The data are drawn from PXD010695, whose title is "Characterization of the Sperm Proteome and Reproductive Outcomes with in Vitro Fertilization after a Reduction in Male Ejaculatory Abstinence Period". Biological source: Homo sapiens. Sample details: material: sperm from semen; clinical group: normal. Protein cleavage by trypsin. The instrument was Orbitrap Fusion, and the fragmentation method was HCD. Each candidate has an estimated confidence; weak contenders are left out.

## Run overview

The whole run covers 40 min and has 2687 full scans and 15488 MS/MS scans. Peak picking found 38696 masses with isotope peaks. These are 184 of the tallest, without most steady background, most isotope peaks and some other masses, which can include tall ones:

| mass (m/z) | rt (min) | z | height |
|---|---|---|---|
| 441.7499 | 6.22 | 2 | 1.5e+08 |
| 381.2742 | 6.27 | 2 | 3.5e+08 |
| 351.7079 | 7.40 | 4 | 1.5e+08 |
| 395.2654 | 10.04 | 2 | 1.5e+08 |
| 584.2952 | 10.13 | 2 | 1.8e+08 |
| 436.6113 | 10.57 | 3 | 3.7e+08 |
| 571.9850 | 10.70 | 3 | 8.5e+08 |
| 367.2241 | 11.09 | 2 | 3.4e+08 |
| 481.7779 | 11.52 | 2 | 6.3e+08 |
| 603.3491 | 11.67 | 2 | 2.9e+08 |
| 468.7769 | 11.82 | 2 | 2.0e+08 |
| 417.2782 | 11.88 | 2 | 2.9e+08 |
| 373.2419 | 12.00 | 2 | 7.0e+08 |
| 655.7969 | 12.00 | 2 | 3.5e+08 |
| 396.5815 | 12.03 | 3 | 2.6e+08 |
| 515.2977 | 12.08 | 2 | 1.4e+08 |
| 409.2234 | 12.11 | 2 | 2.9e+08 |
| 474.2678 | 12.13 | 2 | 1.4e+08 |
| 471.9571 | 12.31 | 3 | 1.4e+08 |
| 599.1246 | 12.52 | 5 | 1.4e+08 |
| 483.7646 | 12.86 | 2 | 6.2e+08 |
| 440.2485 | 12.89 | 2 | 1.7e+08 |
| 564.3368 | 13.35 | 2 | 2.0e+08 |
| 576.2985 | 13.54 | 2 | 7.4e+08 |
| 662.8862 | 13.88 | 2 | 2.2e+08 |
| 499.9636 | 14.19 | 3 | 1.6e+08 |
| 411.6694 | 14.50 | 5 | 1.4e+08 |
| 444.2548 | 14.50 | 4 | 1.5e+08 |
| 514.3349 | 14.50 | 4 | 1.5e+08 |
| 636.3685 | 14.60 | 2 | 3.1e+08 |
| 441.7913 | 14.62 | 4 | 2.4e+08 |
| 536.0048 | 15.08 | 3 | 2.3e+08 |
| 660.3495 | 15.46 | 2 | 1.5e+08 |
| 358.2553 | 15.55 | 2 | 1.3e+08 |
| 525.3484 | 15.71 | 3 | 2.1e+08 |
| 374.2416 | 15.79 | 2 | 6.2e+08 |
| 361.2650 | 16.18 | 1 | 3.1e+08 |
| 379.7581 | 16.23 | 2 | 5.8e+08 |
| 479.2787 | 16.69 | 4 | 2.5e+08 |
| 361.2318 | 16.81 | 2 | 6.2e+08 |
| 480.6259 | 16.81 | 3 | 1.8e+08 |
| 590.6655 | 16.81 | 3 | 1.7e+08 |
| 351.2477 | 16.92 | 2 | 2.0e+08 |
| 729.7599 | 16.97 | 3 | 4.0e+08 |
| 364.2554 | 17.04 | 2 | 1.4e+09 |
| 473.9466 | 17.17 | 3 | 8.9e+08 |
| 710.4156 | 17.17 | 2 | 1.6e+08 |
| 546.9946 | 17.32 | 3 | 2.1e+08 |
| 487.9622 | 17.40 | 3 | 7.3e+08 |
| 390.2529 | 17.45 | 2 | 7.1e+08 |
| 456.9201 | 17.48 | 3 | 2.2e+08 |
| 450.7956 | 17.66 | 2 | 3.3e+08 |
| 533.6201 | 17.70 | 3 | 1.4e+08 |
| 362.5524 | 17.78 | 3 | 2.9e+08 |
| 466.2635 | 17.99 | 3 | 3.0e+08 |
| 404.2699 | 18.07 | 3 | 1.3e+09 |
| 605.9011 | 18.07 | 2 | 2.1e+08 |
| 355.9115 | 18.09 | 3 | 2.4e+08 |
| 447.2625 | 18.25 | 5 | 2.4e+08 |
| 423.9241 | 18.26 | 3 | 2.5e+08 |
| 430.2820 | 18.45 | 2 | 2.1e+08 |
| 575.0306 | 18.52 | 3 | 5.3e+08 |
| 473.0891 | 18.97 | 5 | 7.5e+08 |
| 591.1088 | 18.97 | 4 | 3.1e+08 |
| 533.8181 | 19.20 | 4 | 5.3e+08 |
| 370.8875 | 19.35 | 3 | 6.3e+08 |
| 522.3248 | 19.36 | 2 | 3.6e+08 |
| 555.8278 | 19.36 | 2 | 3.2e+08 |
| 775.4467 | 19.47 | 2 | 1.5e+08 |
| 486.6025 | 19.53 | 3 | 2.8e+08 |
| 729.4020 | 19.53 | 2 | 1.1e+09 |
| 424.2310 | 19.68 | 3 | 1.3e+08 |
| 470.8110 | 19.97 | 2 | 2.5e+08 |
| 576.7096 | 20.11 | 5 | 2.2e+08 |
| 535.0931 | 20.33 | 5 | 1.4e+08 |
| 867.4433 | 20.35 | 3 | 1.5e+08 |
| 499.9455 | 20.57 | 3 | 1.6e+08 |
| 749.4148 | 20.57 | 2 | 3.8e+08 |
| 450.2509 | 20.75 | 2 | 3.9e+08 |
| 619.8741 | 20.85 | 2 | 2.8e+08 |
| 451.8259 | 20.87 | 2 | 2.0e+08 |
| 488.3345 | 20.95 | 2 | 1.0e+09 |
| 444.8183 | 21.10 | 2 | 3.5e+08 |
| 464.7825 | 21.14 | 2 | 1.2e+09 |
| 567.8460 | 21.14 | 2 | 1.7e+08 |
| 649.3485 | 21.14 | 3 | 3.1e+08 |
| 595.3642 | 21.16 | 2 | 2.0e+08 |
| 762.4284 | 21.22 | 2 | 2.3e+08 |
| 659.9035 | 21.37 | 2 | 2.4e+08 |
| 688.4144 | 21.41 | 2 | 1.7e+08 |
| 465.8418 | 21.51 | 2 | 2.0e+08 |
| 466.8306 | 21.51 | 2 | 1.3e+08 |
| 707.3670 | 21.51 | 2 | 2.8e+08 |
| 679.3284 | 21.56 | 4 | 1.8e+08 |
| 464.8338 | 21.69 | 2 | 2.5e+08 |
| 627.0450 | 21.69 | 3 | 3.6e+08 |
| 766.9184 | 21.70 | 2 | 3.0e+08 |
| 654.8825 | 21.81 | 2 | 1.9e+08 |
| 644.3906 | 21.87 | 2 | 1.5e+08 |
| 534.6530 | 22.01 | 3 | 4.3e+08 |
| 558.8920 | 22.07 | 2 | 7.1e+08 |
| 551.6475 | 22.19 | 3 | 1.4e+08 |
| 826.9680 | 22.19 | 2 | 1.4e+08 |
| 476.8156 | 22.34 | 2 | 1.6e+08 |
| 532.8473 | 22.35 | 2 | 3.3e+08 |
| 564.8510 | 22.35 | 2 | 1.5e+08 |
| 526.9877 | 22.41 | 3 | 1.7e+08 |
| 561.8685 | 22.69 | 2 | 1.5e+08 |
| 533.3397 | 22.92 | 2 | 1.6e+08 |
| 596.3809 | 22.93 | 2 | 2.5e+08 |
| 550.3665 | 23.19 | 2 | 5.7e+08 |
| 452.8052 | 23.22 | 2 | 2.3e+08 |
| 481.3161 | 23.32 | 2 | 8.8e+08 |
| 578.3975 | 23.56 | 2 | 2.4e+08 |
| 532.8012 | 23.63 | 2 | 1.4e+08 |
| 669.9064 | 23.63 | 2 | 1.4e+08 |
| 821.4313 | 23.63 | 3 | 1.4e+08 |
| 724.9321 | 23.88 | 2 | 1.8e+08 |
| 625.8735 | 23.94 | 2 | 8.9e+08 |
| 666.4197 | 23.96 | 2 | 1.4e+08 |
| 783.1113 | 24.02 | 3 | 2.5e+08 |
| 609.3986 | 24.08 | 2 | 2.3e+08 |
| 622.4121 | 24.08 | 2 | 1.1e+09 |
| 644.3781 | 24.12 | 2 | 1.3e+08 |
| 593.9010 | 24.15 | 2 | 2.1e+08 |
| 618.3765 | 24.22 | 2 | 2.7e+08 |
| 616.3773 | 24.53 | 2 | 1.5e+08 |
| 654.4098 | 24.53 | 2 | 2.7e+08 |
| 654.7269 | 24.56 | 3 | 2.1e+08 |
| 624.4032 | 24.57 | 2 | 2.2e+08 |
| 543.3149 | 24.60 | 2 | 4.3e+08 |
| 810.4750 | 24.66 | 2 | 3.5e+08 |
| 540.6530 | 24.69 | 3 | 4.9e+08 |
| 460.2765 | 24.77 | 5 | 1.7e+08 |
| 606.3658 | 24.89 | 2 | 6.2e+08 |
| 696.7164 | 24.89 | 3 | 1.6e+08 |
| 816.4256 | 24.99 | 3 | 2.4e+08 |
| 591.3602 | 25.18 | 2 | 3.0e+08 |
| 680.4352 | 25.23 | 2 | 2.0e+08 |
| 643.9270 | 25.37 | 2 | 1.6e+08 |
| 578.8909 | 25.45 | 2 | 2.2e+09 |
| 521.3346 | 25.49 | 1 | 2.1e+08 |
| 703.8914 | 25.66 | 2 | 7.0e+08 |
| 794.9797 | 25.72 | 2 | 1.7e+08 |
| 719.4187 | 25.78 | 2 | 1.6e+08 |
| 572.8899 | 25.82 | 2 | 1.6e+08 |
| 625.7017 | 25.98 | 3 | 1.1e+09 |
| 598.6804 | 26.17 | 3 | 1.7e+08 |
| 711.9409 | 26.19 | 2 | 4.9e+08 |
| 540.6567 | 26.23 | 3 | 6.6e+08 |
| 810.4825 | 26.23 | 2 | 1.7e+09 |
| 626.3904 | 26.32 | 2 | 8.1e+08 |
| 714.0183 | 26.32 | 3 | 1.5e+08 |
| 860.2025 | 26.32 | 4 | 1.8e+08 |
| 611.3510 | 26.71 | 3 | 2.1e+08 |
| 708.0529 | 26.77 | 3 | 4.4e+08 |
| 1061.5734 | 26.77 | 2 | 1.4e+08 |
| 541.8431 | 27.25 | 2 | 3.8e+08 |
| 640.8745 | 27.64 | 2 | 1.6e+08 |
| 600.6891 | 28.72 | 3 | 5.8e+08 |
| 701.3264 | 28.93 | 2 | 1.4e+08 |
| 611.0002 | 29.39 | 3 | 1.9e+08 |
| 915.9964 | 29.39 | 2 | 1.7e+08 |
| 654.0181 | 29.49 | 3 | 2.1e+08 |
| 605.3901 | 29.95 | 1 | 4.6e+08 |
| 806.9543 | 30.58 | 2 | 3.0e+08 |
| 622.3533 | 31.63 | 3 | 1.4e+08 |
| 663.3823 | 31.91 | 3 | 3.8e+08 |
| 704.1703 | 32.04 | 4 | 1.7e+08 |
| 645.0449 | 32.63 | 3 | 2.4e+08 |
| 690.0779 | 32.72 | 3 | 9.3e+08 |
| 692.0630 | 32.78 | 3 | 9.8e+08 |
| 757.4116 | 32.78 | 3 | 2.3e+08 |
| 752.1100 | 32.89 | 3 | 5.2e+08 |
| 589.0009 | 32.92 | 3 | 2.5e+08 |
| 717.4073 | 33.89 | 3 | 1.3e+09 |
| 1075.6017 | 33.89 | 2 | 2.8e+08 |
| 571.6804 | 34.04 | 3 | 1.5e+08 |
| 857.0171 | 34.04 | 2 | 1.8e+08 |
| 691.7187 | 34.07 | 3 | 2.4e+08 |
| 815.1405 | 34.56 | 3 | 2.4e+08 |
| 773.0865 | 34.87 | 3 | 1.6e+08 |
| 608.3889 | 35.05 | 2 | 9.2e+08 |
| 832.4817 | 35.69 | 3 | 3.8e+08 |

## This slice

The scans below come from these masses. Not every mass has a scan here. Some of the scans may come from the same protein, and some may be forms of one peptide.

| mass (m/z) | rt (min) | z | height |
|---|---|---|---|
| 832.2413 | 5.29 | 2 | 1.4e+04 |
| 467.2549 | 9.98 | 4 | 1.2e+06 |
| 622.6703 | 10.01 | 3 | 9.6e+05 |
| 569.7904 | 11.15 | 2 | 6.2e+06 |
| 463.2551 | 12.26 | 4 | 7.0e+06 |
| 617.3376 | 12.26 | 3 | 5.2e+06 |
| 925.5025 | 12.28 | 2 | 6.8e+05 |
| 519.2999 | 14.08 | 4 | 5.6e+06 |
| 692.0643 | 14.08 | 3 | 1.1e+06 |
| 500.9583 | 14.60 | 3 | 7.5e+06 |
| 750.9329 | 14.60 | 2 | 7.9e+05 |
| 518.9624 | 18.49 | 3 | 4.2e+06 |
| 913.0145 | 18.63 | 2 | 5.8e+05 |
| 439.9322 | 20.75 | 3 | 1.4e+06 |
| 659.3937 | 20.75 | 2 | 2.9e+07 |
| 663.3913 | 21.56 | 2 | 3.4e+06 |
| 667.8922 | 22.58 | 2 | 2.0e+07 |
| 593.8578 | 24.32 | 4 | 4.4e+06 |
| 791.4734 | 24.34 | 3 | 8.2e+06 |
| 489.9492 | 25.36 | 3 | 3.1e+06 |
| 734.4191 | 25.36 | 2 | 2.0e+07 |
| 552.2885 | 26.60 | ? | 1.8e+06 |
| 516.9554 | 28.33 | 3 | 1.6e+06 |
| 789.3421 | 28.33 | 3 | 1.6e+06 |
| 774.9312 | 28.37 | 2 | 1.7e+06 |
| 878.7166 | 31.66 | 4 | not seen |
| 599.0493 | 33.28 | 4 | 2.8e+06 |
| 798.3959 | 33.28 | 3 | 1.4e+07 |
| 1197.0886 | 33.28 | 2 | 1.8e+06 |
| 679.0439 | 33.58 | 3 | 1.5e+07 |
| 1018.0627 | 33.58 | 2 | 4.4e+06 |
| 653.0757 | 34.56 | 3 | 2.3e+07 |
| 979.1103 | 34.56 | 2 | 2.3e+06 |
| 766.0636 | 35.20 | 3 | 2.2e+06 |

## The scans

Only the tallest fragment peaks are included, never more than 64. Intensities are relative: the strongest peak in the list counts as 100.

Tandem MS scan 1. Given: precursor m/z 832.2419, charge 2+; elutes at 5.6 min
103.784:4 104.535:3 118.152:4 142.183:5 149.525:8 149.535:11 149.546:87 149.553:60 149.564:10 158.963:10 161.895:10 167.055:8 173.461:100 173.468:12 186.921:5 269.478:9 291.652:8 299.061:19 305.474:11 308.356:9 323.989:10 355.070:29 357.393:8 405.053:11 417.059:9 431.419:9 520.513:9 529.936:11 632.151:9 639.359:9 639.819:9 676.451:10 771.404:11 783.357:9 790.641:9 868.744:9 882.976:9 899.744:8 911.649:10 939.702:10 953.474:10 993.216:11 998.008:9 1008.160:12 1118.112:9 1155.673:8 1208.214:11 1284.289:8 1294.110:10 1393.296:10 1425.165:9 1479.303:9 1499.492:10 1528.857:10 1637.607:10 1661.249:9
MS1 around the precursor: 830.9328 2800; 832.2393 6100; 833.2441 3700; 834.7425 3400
First choice: not identified

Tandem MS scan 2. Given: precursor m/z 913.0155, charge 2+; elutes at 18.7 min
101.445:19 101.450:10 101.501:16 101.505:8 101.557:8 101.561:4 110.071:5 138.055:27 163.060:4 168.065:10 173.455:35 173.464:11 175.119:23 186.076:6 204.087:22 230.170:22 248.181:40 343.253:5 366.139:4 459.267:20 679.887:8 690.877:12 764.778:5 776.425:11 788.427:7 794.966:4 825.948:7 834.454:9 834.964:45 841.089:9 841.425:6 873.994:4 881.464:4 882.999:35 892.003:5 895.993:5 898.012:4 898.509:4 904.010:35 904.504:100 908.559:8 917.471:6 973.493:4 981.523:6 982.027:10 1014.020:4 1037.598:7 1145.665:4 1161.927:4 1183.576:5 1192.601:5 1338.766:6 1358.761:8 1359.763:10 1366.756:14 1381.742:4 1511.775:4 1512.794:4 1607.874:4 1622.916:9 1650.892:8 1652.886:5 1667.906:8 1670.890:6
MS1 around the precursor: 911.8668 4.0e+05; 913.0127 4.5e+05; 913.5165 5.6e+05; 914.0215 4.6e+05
First choice: [TMT6plex]-IK[TMT6plex]GEELSEANVR with a sodium ion in place of a proton (+21.982 Da); the site is not settled [90%]
Explained peaks: 175.12 y1; 230.17 intact tag; 343.25 b1; 459.27 y4; 776.43 b10^2; 788.43 y7; 825.95 b11^2; 904.01 parent-18^2; 904.50 parent-17^2; 908.56 b4; 917.47 y8; 1037.60 b5; 1338.77 a8; 1366.76 b8; 1622.92 a11; 1650.89 b11

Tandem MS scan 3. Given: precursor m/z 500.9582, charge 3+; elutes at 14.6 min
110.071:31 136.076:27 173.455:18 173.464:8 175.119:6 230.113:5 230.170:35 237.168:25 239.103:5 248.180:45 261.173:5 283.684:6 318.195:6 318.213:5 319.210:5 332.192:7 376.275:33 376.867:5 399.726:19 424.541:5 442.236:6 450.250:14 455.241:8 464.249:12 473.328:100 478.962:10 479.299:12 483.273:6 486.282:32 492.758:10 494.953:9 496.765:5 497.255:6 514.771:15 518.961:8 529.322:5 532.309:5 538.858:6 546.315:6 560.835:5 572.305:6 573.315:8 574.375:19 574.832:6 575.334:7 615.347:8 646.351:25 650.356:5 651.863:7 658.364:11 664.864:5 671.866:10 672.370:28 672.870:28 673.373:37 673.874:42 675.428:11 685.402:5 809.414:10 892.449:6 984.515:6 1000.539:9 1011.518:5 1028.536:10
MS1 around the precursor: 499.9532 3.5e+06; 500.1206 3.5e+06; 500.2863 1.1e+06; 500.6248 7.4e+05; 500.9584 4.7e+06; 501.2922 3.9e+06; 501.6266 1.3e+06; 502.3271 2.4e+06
First choice: [TMT6plex]-RYNYTTPK[TMT6plex] [99%]
Explained peaks: 136.08 immonium Y; 230.17 intact tag; 237.17 y2^2; 332.19 b3^2; 376.28 y1; 455.24 b5-18^2; 464.25 b5^2; 473.33 y2; 494.95 parent-18^3; 514.77 b6^2; 532.31 b2-17; 574.38 y3; 646.35 b3-17; 675.43 y4; 809.41 b4-17; 1000.54 a6; 1011.52 b6-17; 1028.54 b6

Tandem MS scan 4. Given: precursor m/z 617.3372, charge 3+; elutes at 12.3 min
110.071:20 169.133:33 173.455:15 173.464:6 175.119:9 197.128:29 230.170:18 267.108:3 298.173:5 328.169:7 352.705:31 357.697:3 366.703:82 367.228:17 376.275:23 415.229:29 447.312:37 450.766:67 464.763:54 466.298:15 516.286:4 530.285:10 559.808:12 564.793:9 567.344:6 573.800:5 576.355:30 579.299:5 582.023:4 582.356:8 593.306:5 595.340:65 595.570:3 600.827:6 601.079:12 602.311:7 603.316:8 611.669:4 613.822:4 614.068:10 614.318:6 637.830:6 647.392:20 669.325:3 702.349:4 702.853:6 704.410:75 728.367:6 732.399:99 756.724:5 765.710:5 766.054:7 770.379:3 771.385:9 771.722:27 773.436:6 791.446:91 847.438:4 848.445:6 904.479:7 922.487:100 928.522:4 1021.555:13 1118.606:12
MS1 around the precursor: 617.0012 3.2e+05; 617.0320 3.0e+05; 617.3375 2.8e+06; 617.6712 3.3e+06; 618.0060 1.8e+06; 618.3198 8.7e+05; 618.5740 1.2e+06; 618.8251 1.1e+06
First choice: [TMT6plex]-HVEHPVMSGAEAK[TMT6plex] [99%]
Explained peaks: 110.07 immonium H; 169.13 int(PV-28); 197.13 int(PV); 230.17 intact tag; 267.11 int(EH); 298.17 b3^2; 328.17 int(PVM); 357.70 b4-18^2; 366.70 b4^2; 367.23 b1; 376.28 y1; 415.23 b5^2; 447.31 y2; 464.76 b6^2; 466.30 b2; 530.29 b7^2; 559.81 y9^2; 564.79 b8-18^2; 567.34 a3; 573.80 b8^2; 576.36 y3; 593.31 b9-18^2; 595.34 b3; 602.31 b9^2; 637.83 b10^2; 647.39 y4; 702.35 b11^2; 702.85 b11^2 M+1; 704.41 y5; 732.40 b4; 773.44 y6-18; 791.45 y6; 904.48 y7-18; 922.49 y7; 928.52 b6; 1021.56 y8; 1118.61 y9

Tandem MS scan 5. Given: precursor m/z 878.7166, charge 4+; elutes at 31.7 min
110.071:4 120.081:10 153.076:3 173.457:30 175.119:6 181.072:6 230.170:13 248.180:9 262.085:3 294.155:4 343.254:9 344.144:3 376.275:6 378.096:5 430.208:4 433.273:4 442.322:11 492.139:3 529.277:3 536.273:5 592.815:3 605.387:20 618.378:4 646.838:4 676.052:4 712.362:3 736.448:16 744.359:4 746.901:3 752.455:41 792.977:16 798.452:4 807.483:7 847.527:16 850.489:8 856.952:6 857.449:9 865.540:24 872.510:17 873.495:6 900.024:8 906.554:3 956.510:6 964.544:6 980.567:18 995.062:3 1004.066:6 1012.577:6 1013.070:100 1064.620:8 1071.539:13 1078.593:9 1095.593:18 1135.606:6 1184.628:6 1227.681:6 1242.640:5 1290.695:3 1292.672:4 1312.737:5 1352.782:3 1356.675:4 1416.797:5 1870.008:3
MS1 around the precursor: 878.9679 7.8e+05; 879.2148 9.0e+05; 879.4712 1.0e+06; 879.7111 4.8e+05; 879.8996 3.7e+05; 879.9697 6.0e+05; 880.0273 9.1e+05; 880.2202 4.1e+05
First choice: [TMT6plex]-LVYFIDDM[Oxidation]NMPEVDK[TMT6plex]YGTVAPHTLIR [99%]
Explained peaks: 110.07 immonium H; 120.08 immonium F; 175.12 y1; 230.17 intact tag; 262.09 int(M[Oxidation]N); 343.25 b1; 344.14 int(IDD); 378.10 int(DDM[Oxidation]); 442.32 b2; 492.14 int(DDM[Oxidation]N); 605.39 b3; 736.45 y6; 752.46 b4; 792.98 y12^2; 798.45 int(PEVDK[TMT6plex]); 807.48 y7; 847.53 b5-18; 850.49 y13^2; 865.54 b5; 900.02 y14^2; 906.55 y8; 964.54 y15^2; 980.57 b6; 1004.07 y16-18^2; 1013.07 y16^2; 1064.62 y10; 1078.59 y17^2; 1095.59 b7; 1135.61 y18^2; 1227.68 y11; 1242.64 b8; 1292.67 b9-64; 1356.68 b9

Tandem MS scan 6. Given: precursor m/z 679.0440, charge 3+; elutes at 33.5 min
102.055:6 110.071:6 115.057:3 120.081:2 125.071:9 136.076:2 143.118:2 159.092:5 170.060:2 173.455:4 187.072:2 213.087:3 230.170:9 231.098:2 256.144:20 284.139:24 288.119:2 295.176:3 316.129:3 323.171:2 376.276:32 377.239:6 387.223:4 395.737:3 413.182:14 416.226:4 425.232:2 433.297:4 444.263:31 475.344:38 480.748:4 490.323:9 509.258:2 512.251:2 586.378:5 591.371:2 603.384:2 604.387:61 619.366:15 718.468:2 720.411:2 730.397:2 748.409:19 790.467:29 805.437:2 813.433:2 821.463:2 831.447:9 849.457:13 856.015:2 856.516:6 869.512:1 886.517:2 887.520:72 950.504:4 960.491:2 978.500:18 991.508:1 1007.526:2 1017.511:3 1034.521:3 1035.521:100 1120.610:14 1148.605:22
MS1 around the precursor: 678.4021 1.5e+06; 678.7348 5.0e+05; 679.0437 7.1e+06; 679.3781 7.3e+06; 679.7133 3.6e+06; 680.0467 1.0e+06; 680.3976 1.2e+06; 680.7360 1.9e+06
First choice: [TMT6plex]-FLEETEGIPWEVK[TMT6plex] [99%]
Explained peaks: 102.06 immonium E; 120.08 immonium F; 159.09 immonium W; 187.07 int(EG); 213.09 int(ET-18); 230.17 intact tag; 231.10 int(ET); 256.14 int(PW-28); 284.14 int(PW); 288.12 int(TEG); 316.13 int(WE); 376.28 y1; 377.24 b1; 387.22 y4-17^2; 395.74 y4^2; 413.18 int(PWE); 444.26 y5^2; 475.34 y2; 490.32 b2; 512.25 int(PWEV); 586.38 y3-18; 591.37 a3; 604.39 y3; 619.37 b3; 720.41 a4; 730.40 b4-18; 748.41 b4; 790.47 y4; 821.46 a5; 831.45 b5-18; 849.46 b5; 869.51 y5-18; 887.52 y5; 950.50 a6; 960.49 b6-18; 978.50 b6; 1007.53 a7; 1017.51 b7-18; 1035.52 b7; 1120.61 a8; 1148.61 b8

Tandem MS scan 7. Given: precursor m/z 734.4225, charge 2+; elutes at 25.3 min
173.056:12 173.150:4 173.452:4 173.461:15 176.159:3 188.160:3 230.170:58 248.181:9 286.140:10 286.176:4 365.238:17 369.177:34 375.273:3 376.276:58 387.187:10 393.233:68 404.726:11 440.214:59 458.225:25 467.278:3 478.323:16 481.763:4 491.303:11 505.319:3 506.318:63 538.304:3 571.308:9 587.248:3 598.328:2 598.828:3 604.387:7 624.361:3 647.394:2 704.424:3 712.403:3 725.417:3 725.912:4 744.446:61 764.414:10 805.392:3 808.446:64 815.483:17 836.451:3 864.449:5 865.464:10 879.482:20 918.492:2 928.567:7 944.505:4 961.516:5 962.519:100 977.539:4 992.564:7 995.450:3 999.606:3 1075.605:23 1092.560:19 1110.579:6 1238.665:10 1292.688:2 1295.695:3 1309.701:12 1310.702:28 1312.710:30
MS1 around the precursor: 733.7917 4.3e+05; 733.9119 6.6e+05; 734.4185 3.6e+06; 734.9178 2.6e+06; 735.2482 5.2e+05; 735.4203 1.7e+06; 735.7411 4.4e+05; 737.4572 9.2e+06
First choice: [TMT6plex]-YLPTC[Carbamidomethyl]LDK[TMT6plex] [90%]
Explained peaks: 230.17 intact tag; 365.24 a1; 376.28 y1; 393.23 b1; 478.32 a2; 481.76 y6^2; 491.30 y2; 506.32 b2; 538.30 y7^2; 587.25 int(PTC[Carbamidomethyl]LD); 604.39 y3; 704.42 b4; 725.42 parent-18^2; 725.91 parent-17^2; 764.41 y4; 836.45 a5; 864.45 b5; 865.46 y5; 944.51 y6-18; 962.52 y6; 977.54 b6; 1075.61 y7; 1092.56 b7

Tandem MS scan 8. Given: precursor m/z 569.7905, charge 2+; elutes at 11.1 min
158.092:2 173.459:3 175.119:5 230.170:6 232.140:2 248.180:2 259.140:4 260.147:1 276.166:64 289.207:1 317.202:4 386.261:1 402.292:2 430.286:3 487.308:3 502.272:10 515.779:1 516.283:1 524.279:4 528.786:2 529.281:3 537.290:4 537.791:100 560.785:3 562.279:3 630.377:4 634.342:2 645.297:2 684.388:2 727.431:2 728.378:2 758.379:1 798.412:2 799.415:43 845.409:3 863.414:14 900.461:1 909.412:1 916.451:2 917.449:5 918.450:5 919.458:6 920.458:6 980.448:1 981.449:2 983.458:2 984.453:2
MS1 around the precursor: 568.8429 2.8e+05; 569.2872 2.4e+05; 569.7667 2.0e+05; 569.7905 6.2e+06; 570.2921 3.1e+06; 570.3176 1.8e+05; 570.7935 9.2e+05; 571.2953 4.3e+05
First choice: [TMT6plex]-SLGM[Oxidation]NDTR [99%]
Explained peaks: 158.09 y1-17; 175.12 y1; 230.17 intact tag; 259.14 y2-17; 276.17 y2; 289.21 a1; 317.20 b1; 402.29 a2; 430.29 b2; 487.31 b3; 537.79 parent-64^2; 560.79 parent-18^2; 634.34 b4; 645.30 y6-64; 684.39 b5-64; 758.38 y7-64; 799.42 b6-64; 845.41 b6-18; 863.41 b6; 900.46 b7-64

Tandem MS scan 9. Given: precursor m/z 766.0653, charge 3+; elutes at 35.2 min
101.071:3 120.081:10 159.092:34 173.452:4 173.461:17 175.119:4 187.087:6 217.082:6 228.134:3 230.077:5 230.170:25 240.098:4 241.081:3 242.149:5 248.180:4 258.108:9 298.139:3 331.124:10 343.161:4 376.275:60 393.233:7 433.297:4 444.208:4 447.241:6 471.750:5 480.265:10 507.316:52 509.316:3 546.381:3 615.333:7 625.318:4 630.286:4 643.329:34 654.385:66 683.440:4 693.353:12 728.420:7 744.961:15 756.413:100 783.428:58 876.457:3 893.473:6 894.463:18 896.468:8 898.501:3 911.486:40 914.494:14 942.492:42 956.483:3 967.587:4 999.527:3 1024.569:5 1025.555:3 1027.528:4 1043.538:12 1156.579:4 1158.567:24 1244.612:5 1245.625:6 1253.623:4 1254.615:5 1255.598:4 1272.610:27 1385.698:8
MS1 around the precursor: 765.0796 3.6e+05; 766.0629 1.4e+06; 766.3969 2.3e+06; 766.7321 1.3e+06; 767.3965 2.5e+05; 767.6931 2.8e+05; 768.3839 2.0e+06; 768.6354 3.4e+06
First choice: [TMT6plex]-YSYLWTDNLQEFMK[TMT6plex] [99%]
Explained peaks: 101.07 immonium Q; 120.08 immonium F; 159.09 immonium W; 217.08 int(TD); 228.13 int(NL); 230.08 int(DN); 230.17 intact tag; 240.10 int(QE-18); 242.15 int(LQ); 258.11 int(QE); 331.12 int(TDN); 343.16 int(DNL); 376.28 y1; 393.23 b1; 444.21 int(TDNL); 447.24 y5-18^2; 480.27 b2; 507.32 y2; 615.33 a3; 625.32 b3-18; 643.33 b3; 654.39 y3; 728.42 a4; 756.41 b4; 783.43 y4; 893.47 y5-18; 894.46 y5-17; 911.49 y5; 914.49 a5; 942.49 b5; 1024.57 y6; 1043.54 b6; 1158.57 b7; 1244.61 a8; 1245.63 a8 M+1; 1272.61 b8; 1385.70 b9

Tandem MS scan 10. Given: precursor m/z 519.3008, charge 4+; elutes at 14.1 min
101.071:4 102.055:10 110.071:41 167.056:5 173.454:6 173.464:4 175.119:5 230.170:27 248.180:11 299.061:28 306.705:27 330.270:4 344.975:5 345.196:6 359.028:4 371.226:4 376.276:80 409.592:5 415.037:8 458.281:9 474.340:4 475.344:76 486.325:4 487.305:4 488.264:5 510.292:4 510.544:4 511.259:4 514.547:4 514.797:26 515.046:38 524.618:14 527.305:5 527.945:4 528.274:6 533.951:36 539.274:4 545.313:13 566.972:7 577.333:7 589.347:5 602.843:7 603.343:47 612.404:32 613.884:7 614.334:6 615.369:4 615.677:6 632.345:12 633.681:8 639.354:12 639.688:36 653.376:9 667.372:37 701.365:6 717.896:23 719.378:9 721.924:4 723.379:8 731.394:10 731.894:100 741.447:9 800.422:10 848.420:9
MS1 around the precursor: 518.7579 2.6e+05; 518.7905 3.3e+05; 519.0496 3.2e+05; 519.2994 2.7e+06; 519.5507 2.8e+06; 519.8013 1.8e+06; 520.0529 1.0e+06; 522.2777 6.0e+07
First choice: [TMT6plex]-DLSSSEK[TMT6plex]QEHVK[TMT6plex] [99%]
Explained peaks: 101.07 immonium Q; 102.06 immonium E; 110.07 immonium H; 230.17 intact tag; 306.71 y3^2; 345.20 b1; 371.23 y4^2; 376.28 y1; 409.59 y6^3; 458.28 b2; 475.34 y2; 486.33 int(K[TMT6plex]Q); 487.31 int(EK[TMT6plex]); 514.80 parent-18^4; 515.05 parent-17^4; 527.31 b3-18; 533.95 b10^3; 545.31 b3; 566.97 b11^3; 577.33 y11^3; 603.34 b7^2; 612.40 y3; 613.88 y6^2; 614.33 b4-18; 615.37 int(EK[TMT6plex]Q); 632.35 b4; 667.37 b8^2; 701.37 b5-18; 719.38 b5; 721.92 y8^2; 723.38 b9-17^2; 731.89 b9^2; 741.45 y4; 800.42 b10^2; 848.42 b6

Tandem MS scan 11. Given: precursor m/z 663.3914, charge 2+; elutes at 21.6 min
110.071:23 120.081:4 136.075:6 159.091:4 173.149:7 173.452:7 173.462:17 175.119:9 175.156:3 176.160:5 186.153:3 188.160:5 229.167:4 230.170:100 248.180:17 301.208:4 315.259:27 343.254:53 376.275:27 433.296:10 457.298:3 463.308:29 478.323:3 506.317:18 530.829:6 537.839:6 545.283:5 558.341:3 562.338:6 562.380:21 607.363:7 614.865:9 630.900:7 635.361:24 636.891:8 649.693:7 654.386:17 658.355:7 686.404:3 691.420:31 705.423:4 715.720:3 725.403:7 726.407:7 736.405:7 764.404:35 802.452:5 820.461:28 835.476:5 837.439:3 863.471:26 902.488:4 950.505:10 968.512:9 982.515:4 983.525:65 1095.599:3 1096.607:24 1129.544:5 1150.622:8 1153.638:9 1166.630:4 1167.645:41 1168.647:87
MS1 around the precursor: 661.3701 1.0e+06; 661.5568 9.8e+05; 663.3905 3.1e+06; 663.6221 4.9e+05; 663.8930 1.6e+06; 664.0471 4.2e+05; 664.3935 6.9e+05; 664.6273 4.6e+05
First choice: [TMT6plex]-LYEEVSK[TMT6plex] [99%]
Explained peaks: 136.08 immonium Y; 230.17 intact tag; 315.26 a1; 343.25 b1; 376.28 y1; 463.31 y2; 478.32 a2; 506.32 b2; 562.38 y3; 607.36 a3; 635.36 b3; 654.39 parent-18^2; 691.42 y4; 736.41 a4; 764.40 b4; 802.45 y5-18; 820.46 y5; 835.48 a5; 863.47 b5; 950.51 b6; 983.53 y6

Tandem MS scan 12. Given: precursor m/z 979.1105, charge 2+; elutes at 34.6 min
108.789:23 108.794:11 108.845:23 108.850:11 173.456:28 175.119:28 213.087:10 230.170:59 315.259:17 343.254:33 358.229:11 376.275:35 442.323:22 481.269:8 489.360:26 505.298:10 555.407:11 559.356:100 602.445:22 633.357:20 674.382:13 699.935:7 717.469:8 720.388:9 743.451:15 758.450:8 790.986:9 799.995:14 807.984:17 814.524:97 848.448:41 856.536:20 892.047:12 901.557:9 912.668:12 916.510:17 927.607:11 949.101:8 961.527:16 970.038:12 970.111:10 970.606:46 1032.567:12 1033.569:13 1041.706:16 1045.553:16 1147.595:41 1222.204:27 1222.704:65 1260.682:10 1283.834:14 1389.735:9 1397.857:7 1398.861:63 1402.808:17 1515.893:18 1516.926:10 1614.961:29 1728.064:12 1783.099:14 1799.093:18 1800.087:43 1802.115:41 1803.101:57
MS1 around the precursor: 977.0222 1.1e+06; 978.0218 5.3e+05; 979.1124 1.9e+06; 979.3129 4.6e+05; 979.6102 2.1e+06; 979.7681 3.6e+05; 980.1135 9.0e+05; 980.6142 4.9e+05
First choice: [TMT6plex]-IVLK[TMT6plex]ELEDSLLAR [99%]
Explained peaks: 175.12 y1; 230.17 intact tag; 315.26 a1; 343.25 b1; 442.32 b2; 555.41 b3; 559.36 y5; 674.38 y6; 699.94 b8^2; 743.45 b9^2; 758.45 y11^2; 790.99 b10-18^2; 800.00 b10^2; 807.98 y12^2; 856.54 b11^2; 892.05 b12^2; 912.67 b4; 916.51 y8; 970.11 parent-18^2; 1041.71 b5; 1045.55 y9; 1283.83 b7; 1398.86 b8; 1402.81 y10; 1515.89 y11; 1614.96 y12; 1783.10 b12

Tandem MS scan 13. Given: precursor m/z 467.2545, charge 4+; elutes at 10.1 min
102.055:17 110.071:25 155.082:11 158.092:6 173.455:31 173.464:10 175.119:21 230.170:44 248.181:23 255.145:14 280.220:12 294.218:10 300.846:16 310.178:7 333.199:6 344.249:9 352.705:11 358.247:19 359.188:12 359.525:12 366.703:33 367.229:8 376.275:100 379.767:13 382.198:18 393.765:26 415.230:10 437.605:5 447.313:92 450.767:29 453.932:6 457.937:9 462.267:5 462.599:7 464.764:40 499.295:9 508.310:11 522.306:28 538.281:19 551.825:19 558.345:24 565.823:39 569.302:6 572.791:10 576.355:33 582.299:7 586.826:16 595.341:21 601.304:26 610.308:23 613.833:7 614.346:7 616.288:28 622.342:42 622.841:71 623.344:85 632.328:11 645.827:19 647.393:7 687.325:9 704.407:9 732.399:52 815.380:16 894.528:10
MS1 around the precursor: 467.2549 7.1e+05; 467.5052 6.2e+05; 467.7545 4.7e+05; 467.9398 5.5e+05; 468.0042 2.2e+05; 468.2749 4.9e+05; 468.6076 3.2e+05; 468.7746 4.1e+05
Against scan 4, the neutral mass is about 16.00 Da heavier. The peaks in common include that scan's b4^2, b5^2, b6^2, y1, y2, y3, y4 and y5. Moved by the same mass, divided by the ion's charge: scan 4's b7^2 to 538.28, b9^2 to 610.31, b10^2 to 645.83.
First choice: [TMT6plex]-HVEHPVM[Oxidation]SGAEAK[TMT6plex] [99%]
Explained peaks: 102.06 immonium E; 110.07 immonium H; 230.17 intact tag; 310.18 b6^3; 359.19 b7^3; 359.53 b7^3 M+1; 366.70 b4^2; 367.23 b1; 376.28 y1; 415.23 b5^2; 447.31 y2; 464.76 b6^2; 538.28 b7^2; 558.35 y3-18; 572.79 b8-18^2; 576.36 y3; 595.34 b3; 601.30 b9-18^2; 610.31 b9^2; 645.83 b10^2; 647.39 y4; 704.41 y5; 732.40 b4

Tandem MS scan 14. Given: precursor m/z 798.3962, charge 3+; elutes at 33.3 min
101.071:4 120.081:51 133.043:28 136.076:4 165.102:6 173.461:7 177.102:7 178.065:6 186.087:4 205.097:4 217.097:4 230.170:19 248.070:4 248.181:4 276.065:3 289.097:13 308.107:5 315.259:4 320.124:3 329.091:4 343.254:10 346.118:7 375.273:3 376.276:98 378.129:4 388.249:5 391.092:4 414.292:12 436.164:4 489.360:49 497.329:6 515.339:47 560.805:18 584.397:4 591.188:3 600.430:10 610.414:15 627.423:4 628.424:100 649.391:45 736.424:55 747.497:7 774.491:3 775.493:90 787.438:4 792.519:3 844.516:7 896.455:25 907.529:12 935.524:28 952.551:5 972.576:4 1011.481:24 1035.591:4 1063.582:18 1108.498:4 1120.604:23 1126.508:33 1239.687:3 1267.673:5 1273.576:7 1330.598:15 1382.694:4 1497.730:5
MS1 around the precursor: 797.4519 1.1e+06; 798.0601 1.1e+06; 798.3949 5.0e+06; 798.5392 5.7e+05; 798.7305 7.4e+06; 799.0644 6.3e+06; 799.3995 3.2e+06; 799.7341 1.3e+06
First choice: [TMT6plex]-LATIFC[Carbamidomethyl]QGFDDC[Carbamidomethyl]SC[Carbamidomethyl]IK[TMT6plex] [99%]
Explained peaks: 101.07 immonium Q; 120.08 immonium F; 133.04 immonium C(cam); 177.10 int(GF-28); 186.09 int(QG); 205.10 int(GF); 230.17 intact tag; 248.07 int(C[Carbamidomethyl]S); 276.07 int(DC[Carbamidomethyl]); 289.10 int(C[Carbamidomethyl]Q); 308.11 int(FC[Carbamidomethyl]); 315.26 a1; 320.12 int(GFD); 343.25 b1; 346.12 int(C[Carbamidomethyl]QG); 376.28 y1; 378.13 int(FDD); 391.09 int(DDC[Carbamidomethyl]); 414.29 b2; 436.16 int(FC[Carbamidomethyl]Q); 489.36 y2; 497.33 b3-18; 515.34 b3; 600.43 a4; 610.41 b4-18; 628.42 b4; 649.39 y3; 736.42 y4; 747.50 a5; 775.49 b5; 896.46 y5; 907.53 a6; 935.52 b6; 1011.48 y6; 1035.59 a7; 1063.58 b7; 1108.50 y7-18; 1120.60 b8; 1126.51 y7; 1267.67 b9; 1273.58 y8; 1330.60 y9; 1382.69 b10; 1497.73 b11

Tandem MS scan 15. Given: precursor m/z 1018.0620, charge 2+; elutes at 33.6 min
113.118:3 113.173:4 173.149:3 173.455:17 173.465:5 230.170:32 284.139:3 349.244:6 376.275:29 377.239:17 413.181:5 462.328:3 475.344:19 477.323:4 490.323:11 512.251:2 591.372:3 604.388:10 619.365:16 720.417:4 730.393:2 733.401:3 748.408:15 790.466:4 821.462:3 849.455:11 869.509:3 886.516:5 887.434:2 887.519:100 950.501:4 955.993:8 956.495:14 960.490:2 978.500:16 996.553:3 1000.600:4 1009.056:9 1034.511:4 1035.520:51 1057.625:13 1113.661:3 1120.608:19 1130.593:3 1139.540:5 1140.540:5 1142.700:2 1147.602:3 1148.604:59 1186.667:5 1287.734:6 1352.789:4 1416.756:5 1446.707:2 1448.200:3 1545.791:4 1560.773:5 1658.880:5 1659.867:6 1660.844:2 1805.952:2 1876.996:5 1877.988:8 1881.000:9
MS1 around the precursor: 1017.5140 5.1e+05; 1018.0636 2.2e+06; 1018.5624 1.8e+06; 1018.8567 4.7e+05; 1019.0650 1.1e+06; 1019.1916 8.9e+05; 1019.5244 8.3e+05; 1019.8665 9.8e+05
Same neutral mass as scan 6, at another charge and at about the same time. The peaks in common include scan 6's b6, b7, b8, y1, y2, y3, y4 and y5.
First choice: [TMT6plex]-FLEETEGIPWEVK[TMT6plex] [99%]
Explained peaks: 230.17 intact tag; 284.14 int(PW); 349.24 a1; 376.28 y1; 377.24 b1; 413.18 int(PWE); 462.33 a2; 475.34 y2; 490.32 b2; 512.25 int(PWEV); 591.37 a3; 604.39 y3; 619.37 b3; 720.42 a4; 730.39 b4-18; 748.41 b4; 790.47 y4; 821.46 a5; 849.46 b5; 869.51 y5-18; 887.52 y5; 950.50 a6; 960.49 b6-18; 978.50 b6; 1000.60 y6; 1009.06 parent-18^2; 1035.52 b7; 1057.63 y7; 1120.61 a8; 1130.59 b8-18; 1148.60 b8; 1186.67 y8; 1416.76 y10; 1545.79 y11; 1560.77 b11; 1658.88 y12

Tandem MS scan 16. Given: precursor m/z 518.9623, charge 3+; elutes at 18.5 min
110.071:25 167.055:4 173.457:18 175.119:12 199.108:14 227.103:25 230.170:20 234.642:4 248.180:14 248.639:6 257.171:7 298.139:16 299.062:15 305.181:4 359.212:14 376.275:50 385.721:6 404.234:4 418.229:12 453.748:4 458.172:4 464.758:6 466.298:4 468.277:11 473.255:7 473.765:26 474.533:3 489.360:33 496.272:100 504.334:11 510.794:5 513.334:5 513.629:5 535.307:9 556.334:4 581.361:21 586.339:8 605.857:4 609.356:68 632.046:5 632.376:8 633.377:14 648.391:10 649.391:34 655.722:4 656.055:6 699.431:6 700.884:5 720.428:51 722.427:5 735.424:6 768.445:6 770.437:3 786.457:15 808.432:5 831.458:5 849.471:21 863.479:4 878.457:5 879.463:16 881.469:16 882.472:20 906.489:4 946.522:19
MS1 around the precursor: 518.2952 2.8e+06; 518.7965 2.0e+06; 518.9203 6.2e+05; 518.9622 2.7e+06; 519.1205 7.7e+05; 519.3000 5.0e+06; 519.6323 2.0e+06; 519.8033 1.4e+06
First choice: [TMT6plex]-EHIPEAC[Carbamidomethyl]LK[TMT6plex] [99%]
Explained peaks: 110.07 immonium H; 199.11 int(PE-28); 227.10 int(PE); 230.17 intact tag; 248.64 b2^2; 298.14 int(PEA); 305.18 b3^2; 359.21 b1; 376.28 y1; 418.23 b5^2; 453.75 b6^2; 458.17 int(PEAC[Carbamidomethyl]); 464.76 y6-18^2; 468.28 a2; 473.77 y6^2; 489.36 y2; 496.27 b2; 581.36 a3; 609.36 b3; 649.39 y3; 720.43 y4; 831.46 y5-18; 849.47 y5; 906.49 b6; 946.52 y6

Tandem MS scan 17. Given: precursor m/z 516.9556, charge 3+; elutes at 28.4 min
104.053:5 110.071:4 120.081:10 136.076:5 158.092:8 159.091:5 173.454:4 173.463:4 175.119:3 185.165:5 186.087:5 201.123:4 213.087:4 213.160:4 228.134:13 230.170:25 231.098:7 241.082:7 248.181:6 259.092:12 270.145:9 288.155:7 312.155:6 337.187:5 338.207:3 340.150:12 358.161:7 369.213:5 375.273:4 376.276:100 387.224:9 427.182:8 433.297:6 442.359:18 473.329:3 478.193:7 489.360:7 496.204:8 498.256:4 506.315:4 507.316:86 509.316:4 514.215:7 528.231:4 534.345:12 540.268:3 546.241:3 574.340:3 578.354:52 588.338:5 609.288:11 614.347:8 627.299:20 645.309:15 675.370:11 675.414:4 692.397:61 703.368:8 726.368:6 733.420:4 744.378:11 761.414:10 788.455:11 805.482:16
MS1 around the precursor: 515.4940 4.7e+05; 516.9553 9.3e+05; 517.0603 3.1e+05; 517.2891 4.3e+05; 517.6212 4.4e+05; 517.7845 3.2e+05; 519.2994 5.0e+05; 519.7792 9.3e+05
First choice: EEVSSLVINAMK[TMT6plex] [99%]
Explained peaks: 104.05 immonium M; 158.09 int(NA-28); 185.17 int(LV-28); 186.09 int(NA); 201.12 int(SL); 213.16 int(LV); 228.13 int(IN); 230.17 intact tag; 231.10 a2; 241.08 b2-18; 259.09 b2; 270.15 int(SSL-18); 288.16 int(SSL); 340.15 b3-18; 358.16 b3; 376.28 y1; 387.22 int(VSSL); 427.18 b4-18; 507.32 y2; 509.32 y7^2; 514.22 b5-18; 578.35 y3; 627.30 b6-18; 645.31 b6; 675.37 y4-17; 692.40 y4; 726.37 b7-18; 744.38 b7; 788.46 y5-17; 805.48 y5

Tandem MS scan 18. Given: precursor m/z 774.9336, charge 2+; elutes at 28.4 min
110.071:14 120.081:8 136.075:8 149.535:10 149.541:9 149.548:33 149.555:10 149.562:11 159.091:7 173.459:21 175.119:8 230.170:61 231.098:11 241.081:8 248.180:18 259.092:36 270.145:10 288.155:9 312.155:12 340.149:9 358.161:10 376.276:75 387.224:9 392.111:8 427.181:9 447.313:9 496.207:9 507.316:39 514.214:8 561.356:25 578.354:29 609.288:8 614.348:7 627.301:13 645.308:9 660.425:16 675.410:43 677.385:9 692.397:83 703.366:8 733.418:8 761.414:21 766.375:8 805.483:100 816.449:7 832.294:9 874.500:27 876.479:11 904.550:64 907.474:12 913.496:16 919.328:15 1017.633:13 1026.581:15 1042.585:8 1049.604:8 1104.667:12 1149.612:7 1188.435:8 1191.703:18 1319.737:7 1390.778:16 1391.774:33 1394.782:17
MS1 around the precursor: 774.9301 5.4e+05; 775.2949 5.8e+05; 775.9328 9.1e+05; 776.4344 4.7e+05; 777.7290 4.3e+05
The same neutral mass as scan 17, at another charge and at about the same time. The peaks in common include that scan's b2, b3, b6, y1, y2, y3, y4 and y5.
First choice: EEVSSLVINAMK[TMT6plex] [99%]
Explained peaks: 230.17 intact tag; 231.10 a2; 241.08 b2-18; 259.09 b2; 270.15 int(SSL-18); 288.16 int(SSL); 340.15 b3-18; 358.16 b3; 376.28 y1; 387.22 int(VSSL); 427.18 b4-18; 507.32 y2; 514.21 b5-18; 578.35 y3; 627.30 b6-18; 645.31 b6; 692.40 y4; 805.48 y5; 904.55 y6; 1017.63 y7; 1104.67 y8; 1191.70 y9

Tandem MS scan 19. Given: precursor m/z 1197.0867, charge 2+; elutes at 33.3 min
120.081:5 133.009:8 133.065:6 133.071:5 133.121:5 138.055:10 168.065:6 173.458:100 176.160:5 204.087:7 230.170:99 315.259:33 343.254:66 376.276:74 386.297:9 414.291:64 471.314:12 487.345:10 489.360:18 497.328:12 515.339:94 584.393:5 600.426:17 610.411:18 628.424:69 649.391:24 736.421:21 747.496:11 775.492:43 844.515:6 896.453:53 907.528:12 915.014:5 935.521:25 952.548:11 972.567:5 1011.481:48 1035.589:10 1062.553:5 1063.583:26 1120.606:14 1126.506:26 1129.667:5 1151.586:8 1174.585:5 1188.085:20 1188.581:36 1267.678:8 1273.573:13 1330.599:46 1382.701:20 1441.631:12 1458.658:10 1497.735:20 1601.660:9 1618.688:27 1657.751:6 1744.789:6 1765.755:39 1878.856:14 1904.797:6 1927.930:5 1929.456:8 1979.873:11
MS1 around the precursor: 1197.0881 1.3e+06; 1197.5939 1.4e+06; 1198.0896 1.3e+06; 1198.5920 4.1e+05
The same neutral mass as scan 14, in a different charge state and at about the same time. Recurring here: that scan's y2, y3, y4, y5, y6, y7, y8 and y9.
First choice: [TMT6plex]-LATIFC[Carbamidomethyl]QGFDDC[Carbamidomethyl]SC[Carbamidomethyl]IK[TMT6plex] [99%]
Explained peaks: 120.08 immonium F; 230.17 intact tag; 315.26 a1; 343.25 b1; 376.28 y1; 386.30 a2; 414.29 b2; 487.35 a3; 489.36 y2; 497.33 b3-18; 515.34 b3; 600.43 a4; 610.41 b4-18; 628.42 b4; 649.39 y3; 736.42 y4; 747.50 a5; 775.49 b5; 896.45 y5; 907.53 a6; 935.52 b6; 1011.48 y6; 1035.59 a7; 1063.58 b7; 1120.61 b8; 1126.51 y7; 1188.09 parent-18^2; 1188.58 parent-17^2; 1267.68 b9; 1273.57 y8; 1330.60 y9; 1382.70 b10; 1441.63 y10-17; 1458.66 y10; 1497.74 b11; 1601.66 y11-17; 1618.69 y11; 1657.75 b12; 1744.79 b13; 1765.76 y12; 1979.87 y14

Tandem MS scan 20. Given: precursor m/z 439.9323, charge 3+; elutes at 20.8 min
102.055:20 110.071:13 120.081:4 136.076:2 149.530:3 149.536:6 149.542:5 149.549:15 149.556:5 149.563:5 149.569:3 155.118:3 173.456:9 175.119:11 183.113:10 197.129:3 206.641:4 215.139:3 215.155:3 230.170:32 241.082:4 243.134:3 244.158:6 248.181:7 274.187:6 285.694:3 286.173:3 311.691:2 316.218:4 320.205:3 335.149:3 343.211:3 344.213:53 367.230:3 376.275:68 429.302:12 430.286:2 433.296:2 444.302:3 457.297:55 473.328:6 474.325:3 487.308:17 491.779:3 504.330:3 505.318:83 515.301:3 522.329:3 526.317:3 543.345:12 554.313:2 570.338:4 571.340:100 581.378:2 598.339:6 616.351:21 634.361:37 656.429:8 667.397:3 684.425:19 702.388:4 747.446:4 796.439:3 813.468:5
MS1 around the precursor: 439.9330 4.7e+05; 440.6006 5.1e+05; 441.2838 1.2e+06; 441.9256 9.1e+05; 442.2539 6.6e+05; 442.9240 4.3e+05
First choice: [TMT6plex]-NLNLEEK[TMT6plex] [99%]
Explained peaks: 102.06 immonium E; 215.14 int(LE-28); 230.17 intact tag; 243.13 int(LE); 244.16 y2-18^2; 316.22 a1; 344.21 b1; 376.28 y1; 429.30 a2; 457.30 b2; 487.31 y2-18; 505.32 y2; 543.35 a3; 554.31 b3-17; 571.34 b3; 616.35 y3-18; 634.36 y3; 656.43 a4; 667.40 b4-17; 684.43 b4; 747.45 y4; 796.44 b5-17; 813.47 b5

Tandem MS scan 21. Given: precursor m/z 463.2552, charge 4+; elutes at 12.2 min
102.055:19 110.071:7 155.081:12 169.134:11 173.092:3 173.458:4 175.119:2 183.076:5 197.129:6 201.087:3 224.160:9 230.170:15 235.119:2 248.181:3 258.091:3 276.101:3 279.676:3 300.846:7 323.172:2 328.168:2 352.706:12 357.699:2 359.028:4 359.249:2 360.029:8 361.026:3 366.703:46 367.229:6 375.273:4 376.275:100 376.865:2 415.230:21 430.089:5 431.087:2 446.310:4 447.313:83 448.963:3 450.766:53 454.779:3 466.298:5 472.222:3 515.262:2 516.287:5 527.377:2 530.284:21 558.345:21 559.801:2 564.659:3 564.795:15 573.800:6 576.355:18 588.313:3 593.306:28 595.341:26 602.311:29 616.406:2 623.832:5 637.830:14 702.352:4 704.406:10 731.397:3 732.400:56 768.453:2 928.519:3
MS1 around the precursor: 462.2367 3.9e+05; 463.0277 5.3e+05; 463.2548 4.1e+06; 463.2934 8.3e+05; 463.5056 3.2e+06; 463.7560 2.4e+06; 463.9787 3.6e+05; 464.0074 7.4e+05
The same neutral mass as scan 4, at another charge and at about the same time. Shared peaks include that scan's b7^2, b8^2, b9^2, b10^2, b11^2, y1, y2 and y3.
First choice: [TMT6plex]-HVEHPVMSGAEAK[TMT6plex] [99%]
Explained peaks: 102.06 immonium E; 110.07 immonium H; 169.13 int(PV-28); 173.09 int(AE-28); 183.08 int(AE-18); 197.13 int(PV); 201.09 int(AE); 224.16 y2^2; 230.17 intact tag; 235.12 int(HP); 258.09 int(MSG-18); 276.10 int(MSG); 279.68 y3-18^2; 328.17 int(PVM); 357.70 b4-18^2; 359.25 y1-17; 366.70 b4^2; 367.23 b1; 376.28 y1; 415.23 b5^2; 447.31 y2; 466.30 b2; 472.22 int(PVMSG); 530.28 b7^2; 558.35 y3-18; 564.80 b8-18^2; 573.80 b8^2; 576.36 y3; 593.31 b9-18^2; 595.34 b3; 602.31 b9^2; 637.83 b10^2; 702.35 b11^2; 704.41 a4; 732.40 b4; 928.52 b6

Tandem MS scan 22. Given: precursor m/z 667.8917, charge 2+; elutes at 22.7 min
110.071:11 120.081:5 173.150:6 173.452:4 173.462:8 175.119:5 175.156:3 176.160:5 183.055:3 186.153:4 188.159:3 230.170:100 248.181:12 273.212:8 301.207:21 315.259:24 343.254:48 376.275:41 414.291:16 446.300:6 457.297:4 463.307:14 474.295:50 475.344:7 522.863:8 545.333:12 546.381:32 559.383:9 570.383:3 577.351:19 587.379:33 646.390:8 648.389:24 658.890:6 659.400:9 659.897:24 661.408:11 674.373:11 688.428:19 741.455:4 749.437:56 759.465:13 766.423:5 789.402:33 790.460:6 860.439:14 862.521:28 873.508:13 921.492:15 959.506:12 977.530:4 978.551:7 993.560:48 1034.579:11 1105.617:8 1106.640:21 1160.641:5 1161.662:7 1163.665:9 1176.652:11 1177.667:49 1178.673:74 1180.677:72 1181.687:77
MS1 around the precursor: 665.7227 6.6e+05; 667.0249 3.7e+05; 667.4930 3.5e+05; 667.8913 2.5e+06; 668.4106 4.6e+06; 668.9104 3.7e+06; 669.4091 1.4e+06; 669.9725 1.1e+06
First choice: [TMT6plex]-ALMEDAVK[TMT6plex] [99%]
Explained peaks: 230.17 intact tag; 273.21 a1; 301.21 b1; 376.28 y1; 414.29 b2; 475.34 y2; 545.33 b3; 546.38 y3; 658.89 parent-18^2; 661.41 y4; 674.37 b4; 789.40 b5; 860.44 b6; 921.49 y6; 959.51 b7; 1034.58 y7

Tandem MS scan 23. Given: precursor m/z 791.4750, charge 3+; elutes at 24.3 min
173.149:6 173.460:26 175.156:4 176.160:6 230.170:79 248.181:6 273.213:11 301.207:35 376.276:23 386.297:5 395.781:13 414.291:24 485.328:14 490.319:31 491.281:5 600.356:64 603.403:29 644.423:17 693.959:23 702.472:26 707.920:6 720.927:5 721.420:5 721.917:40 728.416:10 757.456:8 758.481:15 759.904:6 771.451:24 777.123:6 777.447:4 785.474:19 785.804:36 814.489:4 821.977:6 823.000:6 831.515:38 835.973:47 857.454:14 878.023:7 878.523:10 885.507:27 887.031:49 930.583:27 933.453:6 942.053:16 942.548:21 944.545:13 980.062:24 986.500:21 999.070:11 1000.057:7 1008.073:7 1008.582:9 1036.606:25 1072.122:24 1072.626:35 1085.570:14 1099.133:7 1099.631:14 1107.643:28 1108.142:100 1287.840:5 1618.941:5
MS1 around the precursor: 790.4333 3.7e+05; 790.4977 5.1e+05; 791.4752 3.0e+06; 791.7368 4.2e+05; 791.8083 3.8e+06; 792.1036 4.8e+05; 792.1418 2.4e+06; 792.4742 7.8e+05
First choice: [TMT6plex]-AIADQEEVK[TMT6plex]VEVINK[TMT6plex] [99%]
Explained peaks: 230.17 intact tag; 273.21 a1; 301.21 b1; 376.28 y1; 386.30 a2; 414.29 b2; 485.33 b3; 490.32 y2; 600.36 b4; 603.40 y3; 644.42 y7^2; 693.96 y8^2; 702.47 y4; 721.92 b9^2; 728.42 b5; 758.48 y9^2; 771.45 b10^2; 785.47 parent-18^3; 785.80 parent-17^3; 814.49 y5-17; 823.00 y10^2; 831.52 y5; 835.97 b11^2; 857.45 b6; 878.02 y11-18^2; 878.52 y11-17^2; 885.51 b12^2; 887.03 y11^2; 930.58 y6; 942.05 b13^2; 942.55 b13^2 M+1; 944.55 y12^2; 980.06 y13^2; 986.50 b7; 999.07 b14^2; 1036.61 y14^2; 1085.57 b8; 1287.84 y7

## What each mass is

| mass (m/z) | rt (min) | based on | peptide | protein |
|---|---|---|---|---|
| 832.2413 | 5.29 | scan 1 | unlabelled | - |
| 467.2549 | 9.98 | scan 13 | [TMT6plex]-HVEHPVM[Oxidation]SGAEAK[TMT6plex] | DNAH17 |
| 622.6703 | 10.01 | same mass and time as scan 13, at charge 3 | [TMT6plex]-HVEHPVM[Oxidation]SGAEAK[TMT6plex] | DNAH17 |
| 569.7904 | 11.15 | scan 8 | [TMT6plex]-SLGM[Oxidation]NDTR | DNAH17 |
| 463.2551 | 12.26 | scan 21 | [TMT6plex]-HVEHPVMSGAEAK[TMT6plex] | DNAH17 |
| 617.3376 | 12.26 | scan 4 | [TMT6plex]-HVEHPVMSGAEAK[TMT6plex] | DNAH17 |
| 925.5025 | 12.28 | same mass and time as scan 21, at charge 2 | [TMT6plex]-HVEHPVMSGAEAK[TMT6plex] | DNAH17 |
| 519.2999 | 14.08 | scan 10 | [TMT6plex]-DLSSSEK[TMT6plex]QEHVK[TMT6plex] | DCTN1 |
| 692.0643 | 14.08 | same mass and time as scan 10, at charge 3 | [TMT6plex]-DLSSSEK[TMT6plex]QEHVK[TMT6plex] | DCTN1 |
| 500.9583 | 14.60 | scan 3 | [TMT6plex]-RYNYTTPK[TMT6plex] | DNAH17 (or a close relative) |
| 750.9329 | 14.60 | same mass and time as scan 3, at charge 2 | [TMT6plex]-RYNYTTPK[TMT6plex] | DNAH17 (or a close relative) |
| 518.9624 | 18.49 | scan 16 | [TMT6plex]-EHIPEAC[Carbamidomethyl]LK[TMT6plex] | DNAH17 |
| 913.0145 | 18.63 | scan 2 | [TMT6plex]-IK[TMT6plex]GEELSEANVR plus a sodium ion in place of a proton (+21.982 Da), site not determined | DCTN1 |
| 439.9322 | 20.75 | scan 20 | [TMT6plex]-NLNLEEK[TMT6plex] | DCTN1 |
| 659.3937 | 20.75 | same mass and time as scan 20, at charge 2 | [TMT6plex]-NLNLEEK[TMT6plex] | DCTN1 |
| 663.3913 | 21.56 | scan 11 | [TMT6plex]-LYEEVSK[TMT6plex] | DNAH17 |
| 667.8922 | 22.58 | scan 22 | [TMT6plex]-ALMEDAVK[TMT6plex] | DNAH17 |
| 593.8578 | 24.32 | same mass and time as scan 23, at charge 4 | [TMT6plex]-AIADQEEVK[TMT6plex]VEVINK[TMT6plex] | DNAH17 |
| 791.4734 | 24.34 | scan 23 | [TMT6plex]-AIADQEEVK[TMT6plex]VEVINK[TMT6plex] | DNAH17 |
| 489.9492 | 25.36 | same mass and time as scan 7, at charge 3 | [TMT6plex]-YLPTC[Carbamidomethyl]LDK[TMT6plex] | DNAH17 |
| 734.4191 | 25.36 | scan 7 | [TMT6plex]-YLPTC[Carbamidomethyl]LDK[TMT6plex] | DNAH17 |
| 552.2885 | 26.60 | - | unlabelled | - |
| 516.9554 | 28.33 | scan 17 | EEVSSLVINAMK[TMT6plex] | DNAH17 |
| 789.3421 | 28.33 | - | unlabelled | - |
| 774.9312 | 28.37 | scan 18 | EEVSSLVINAMK[TMT6plex] | DNAH17 |
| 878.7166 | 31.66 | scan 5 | [TMT6plex]-LVYFIDDM[Oxidation]NMPEVDK[TMT6plex]YGTVAPHTLIR | DNAH17 |
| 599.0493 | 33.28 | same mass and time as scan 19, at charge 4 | [TMT6plex]-LATIFC[Carbamidomethyl]QGFDDC[Carbamidomethyl]SC[Carbamidomethyl]IK[TMT6plex] | DNAH17 |
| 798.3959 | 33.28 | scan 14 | [TMT6plex]-LATIFC[Carbamidomethyl]QGFDDC[Carbamidomethyl]SC[Carbamidomethyl]IK[TMT6plex] | DNAH17 |
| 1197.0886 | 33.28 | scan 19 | [TMT6plex]-LATIFC[Carbamidomethyl]QGFDDC[Carbamidomethyl]SC[Carbamidomethyl]IK[TMT6plex] | DNAH17 |
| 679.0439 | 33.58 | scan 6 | [TMT6plex]-FLEETEGIPWEVK[TMT6plex] | DNAH17 |
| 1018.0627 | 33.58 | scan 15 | [TMT6plex]-FLEETEGIPWEVK[TMT6plex] | DNAH17 |
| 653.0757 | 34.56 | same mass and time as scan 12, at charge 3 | [TMT6plex]-IVLK[TMT6plex]ELEDSLLAR | DNAH17 |
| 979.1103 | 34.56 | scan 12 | [TMT6plex]-IVLK[TMT6plex]ELEDSLLAR | DNAH17 |
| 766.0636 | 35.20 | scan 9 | [TMT6plex]-YSYLWTDNLQEFMK[TMT6plex] | DNAH17 |

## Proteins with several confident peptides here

- Scans 2, 10 and 20: 3 peptides of Dynactin subunit 1 (DCTN1, Q14203). These scans cover residues 379-390, 447-453 and 961-972 of its 1278 residues.
- Scans 3, 4, 5, 6, 7, 8, 9, 11, 12, 13, 14, 15, 16, 17, 18, 19, 21, 22 and 23: 14 peptides of Dynein axonemal heavy chain 17 (DNAH17, Q9UFH2). These scans cover residues 504-519, 608-620, 967-978, 990-1003, 1045-1051, 1529-1536, 2298-2305, 2517-2542, 2903-2910, 2972-2984, 3011-3018, 3099-3113, 3207-3215 and 3590-3602 of its 4462 residues. 1 of the peptides could also come from a close relative.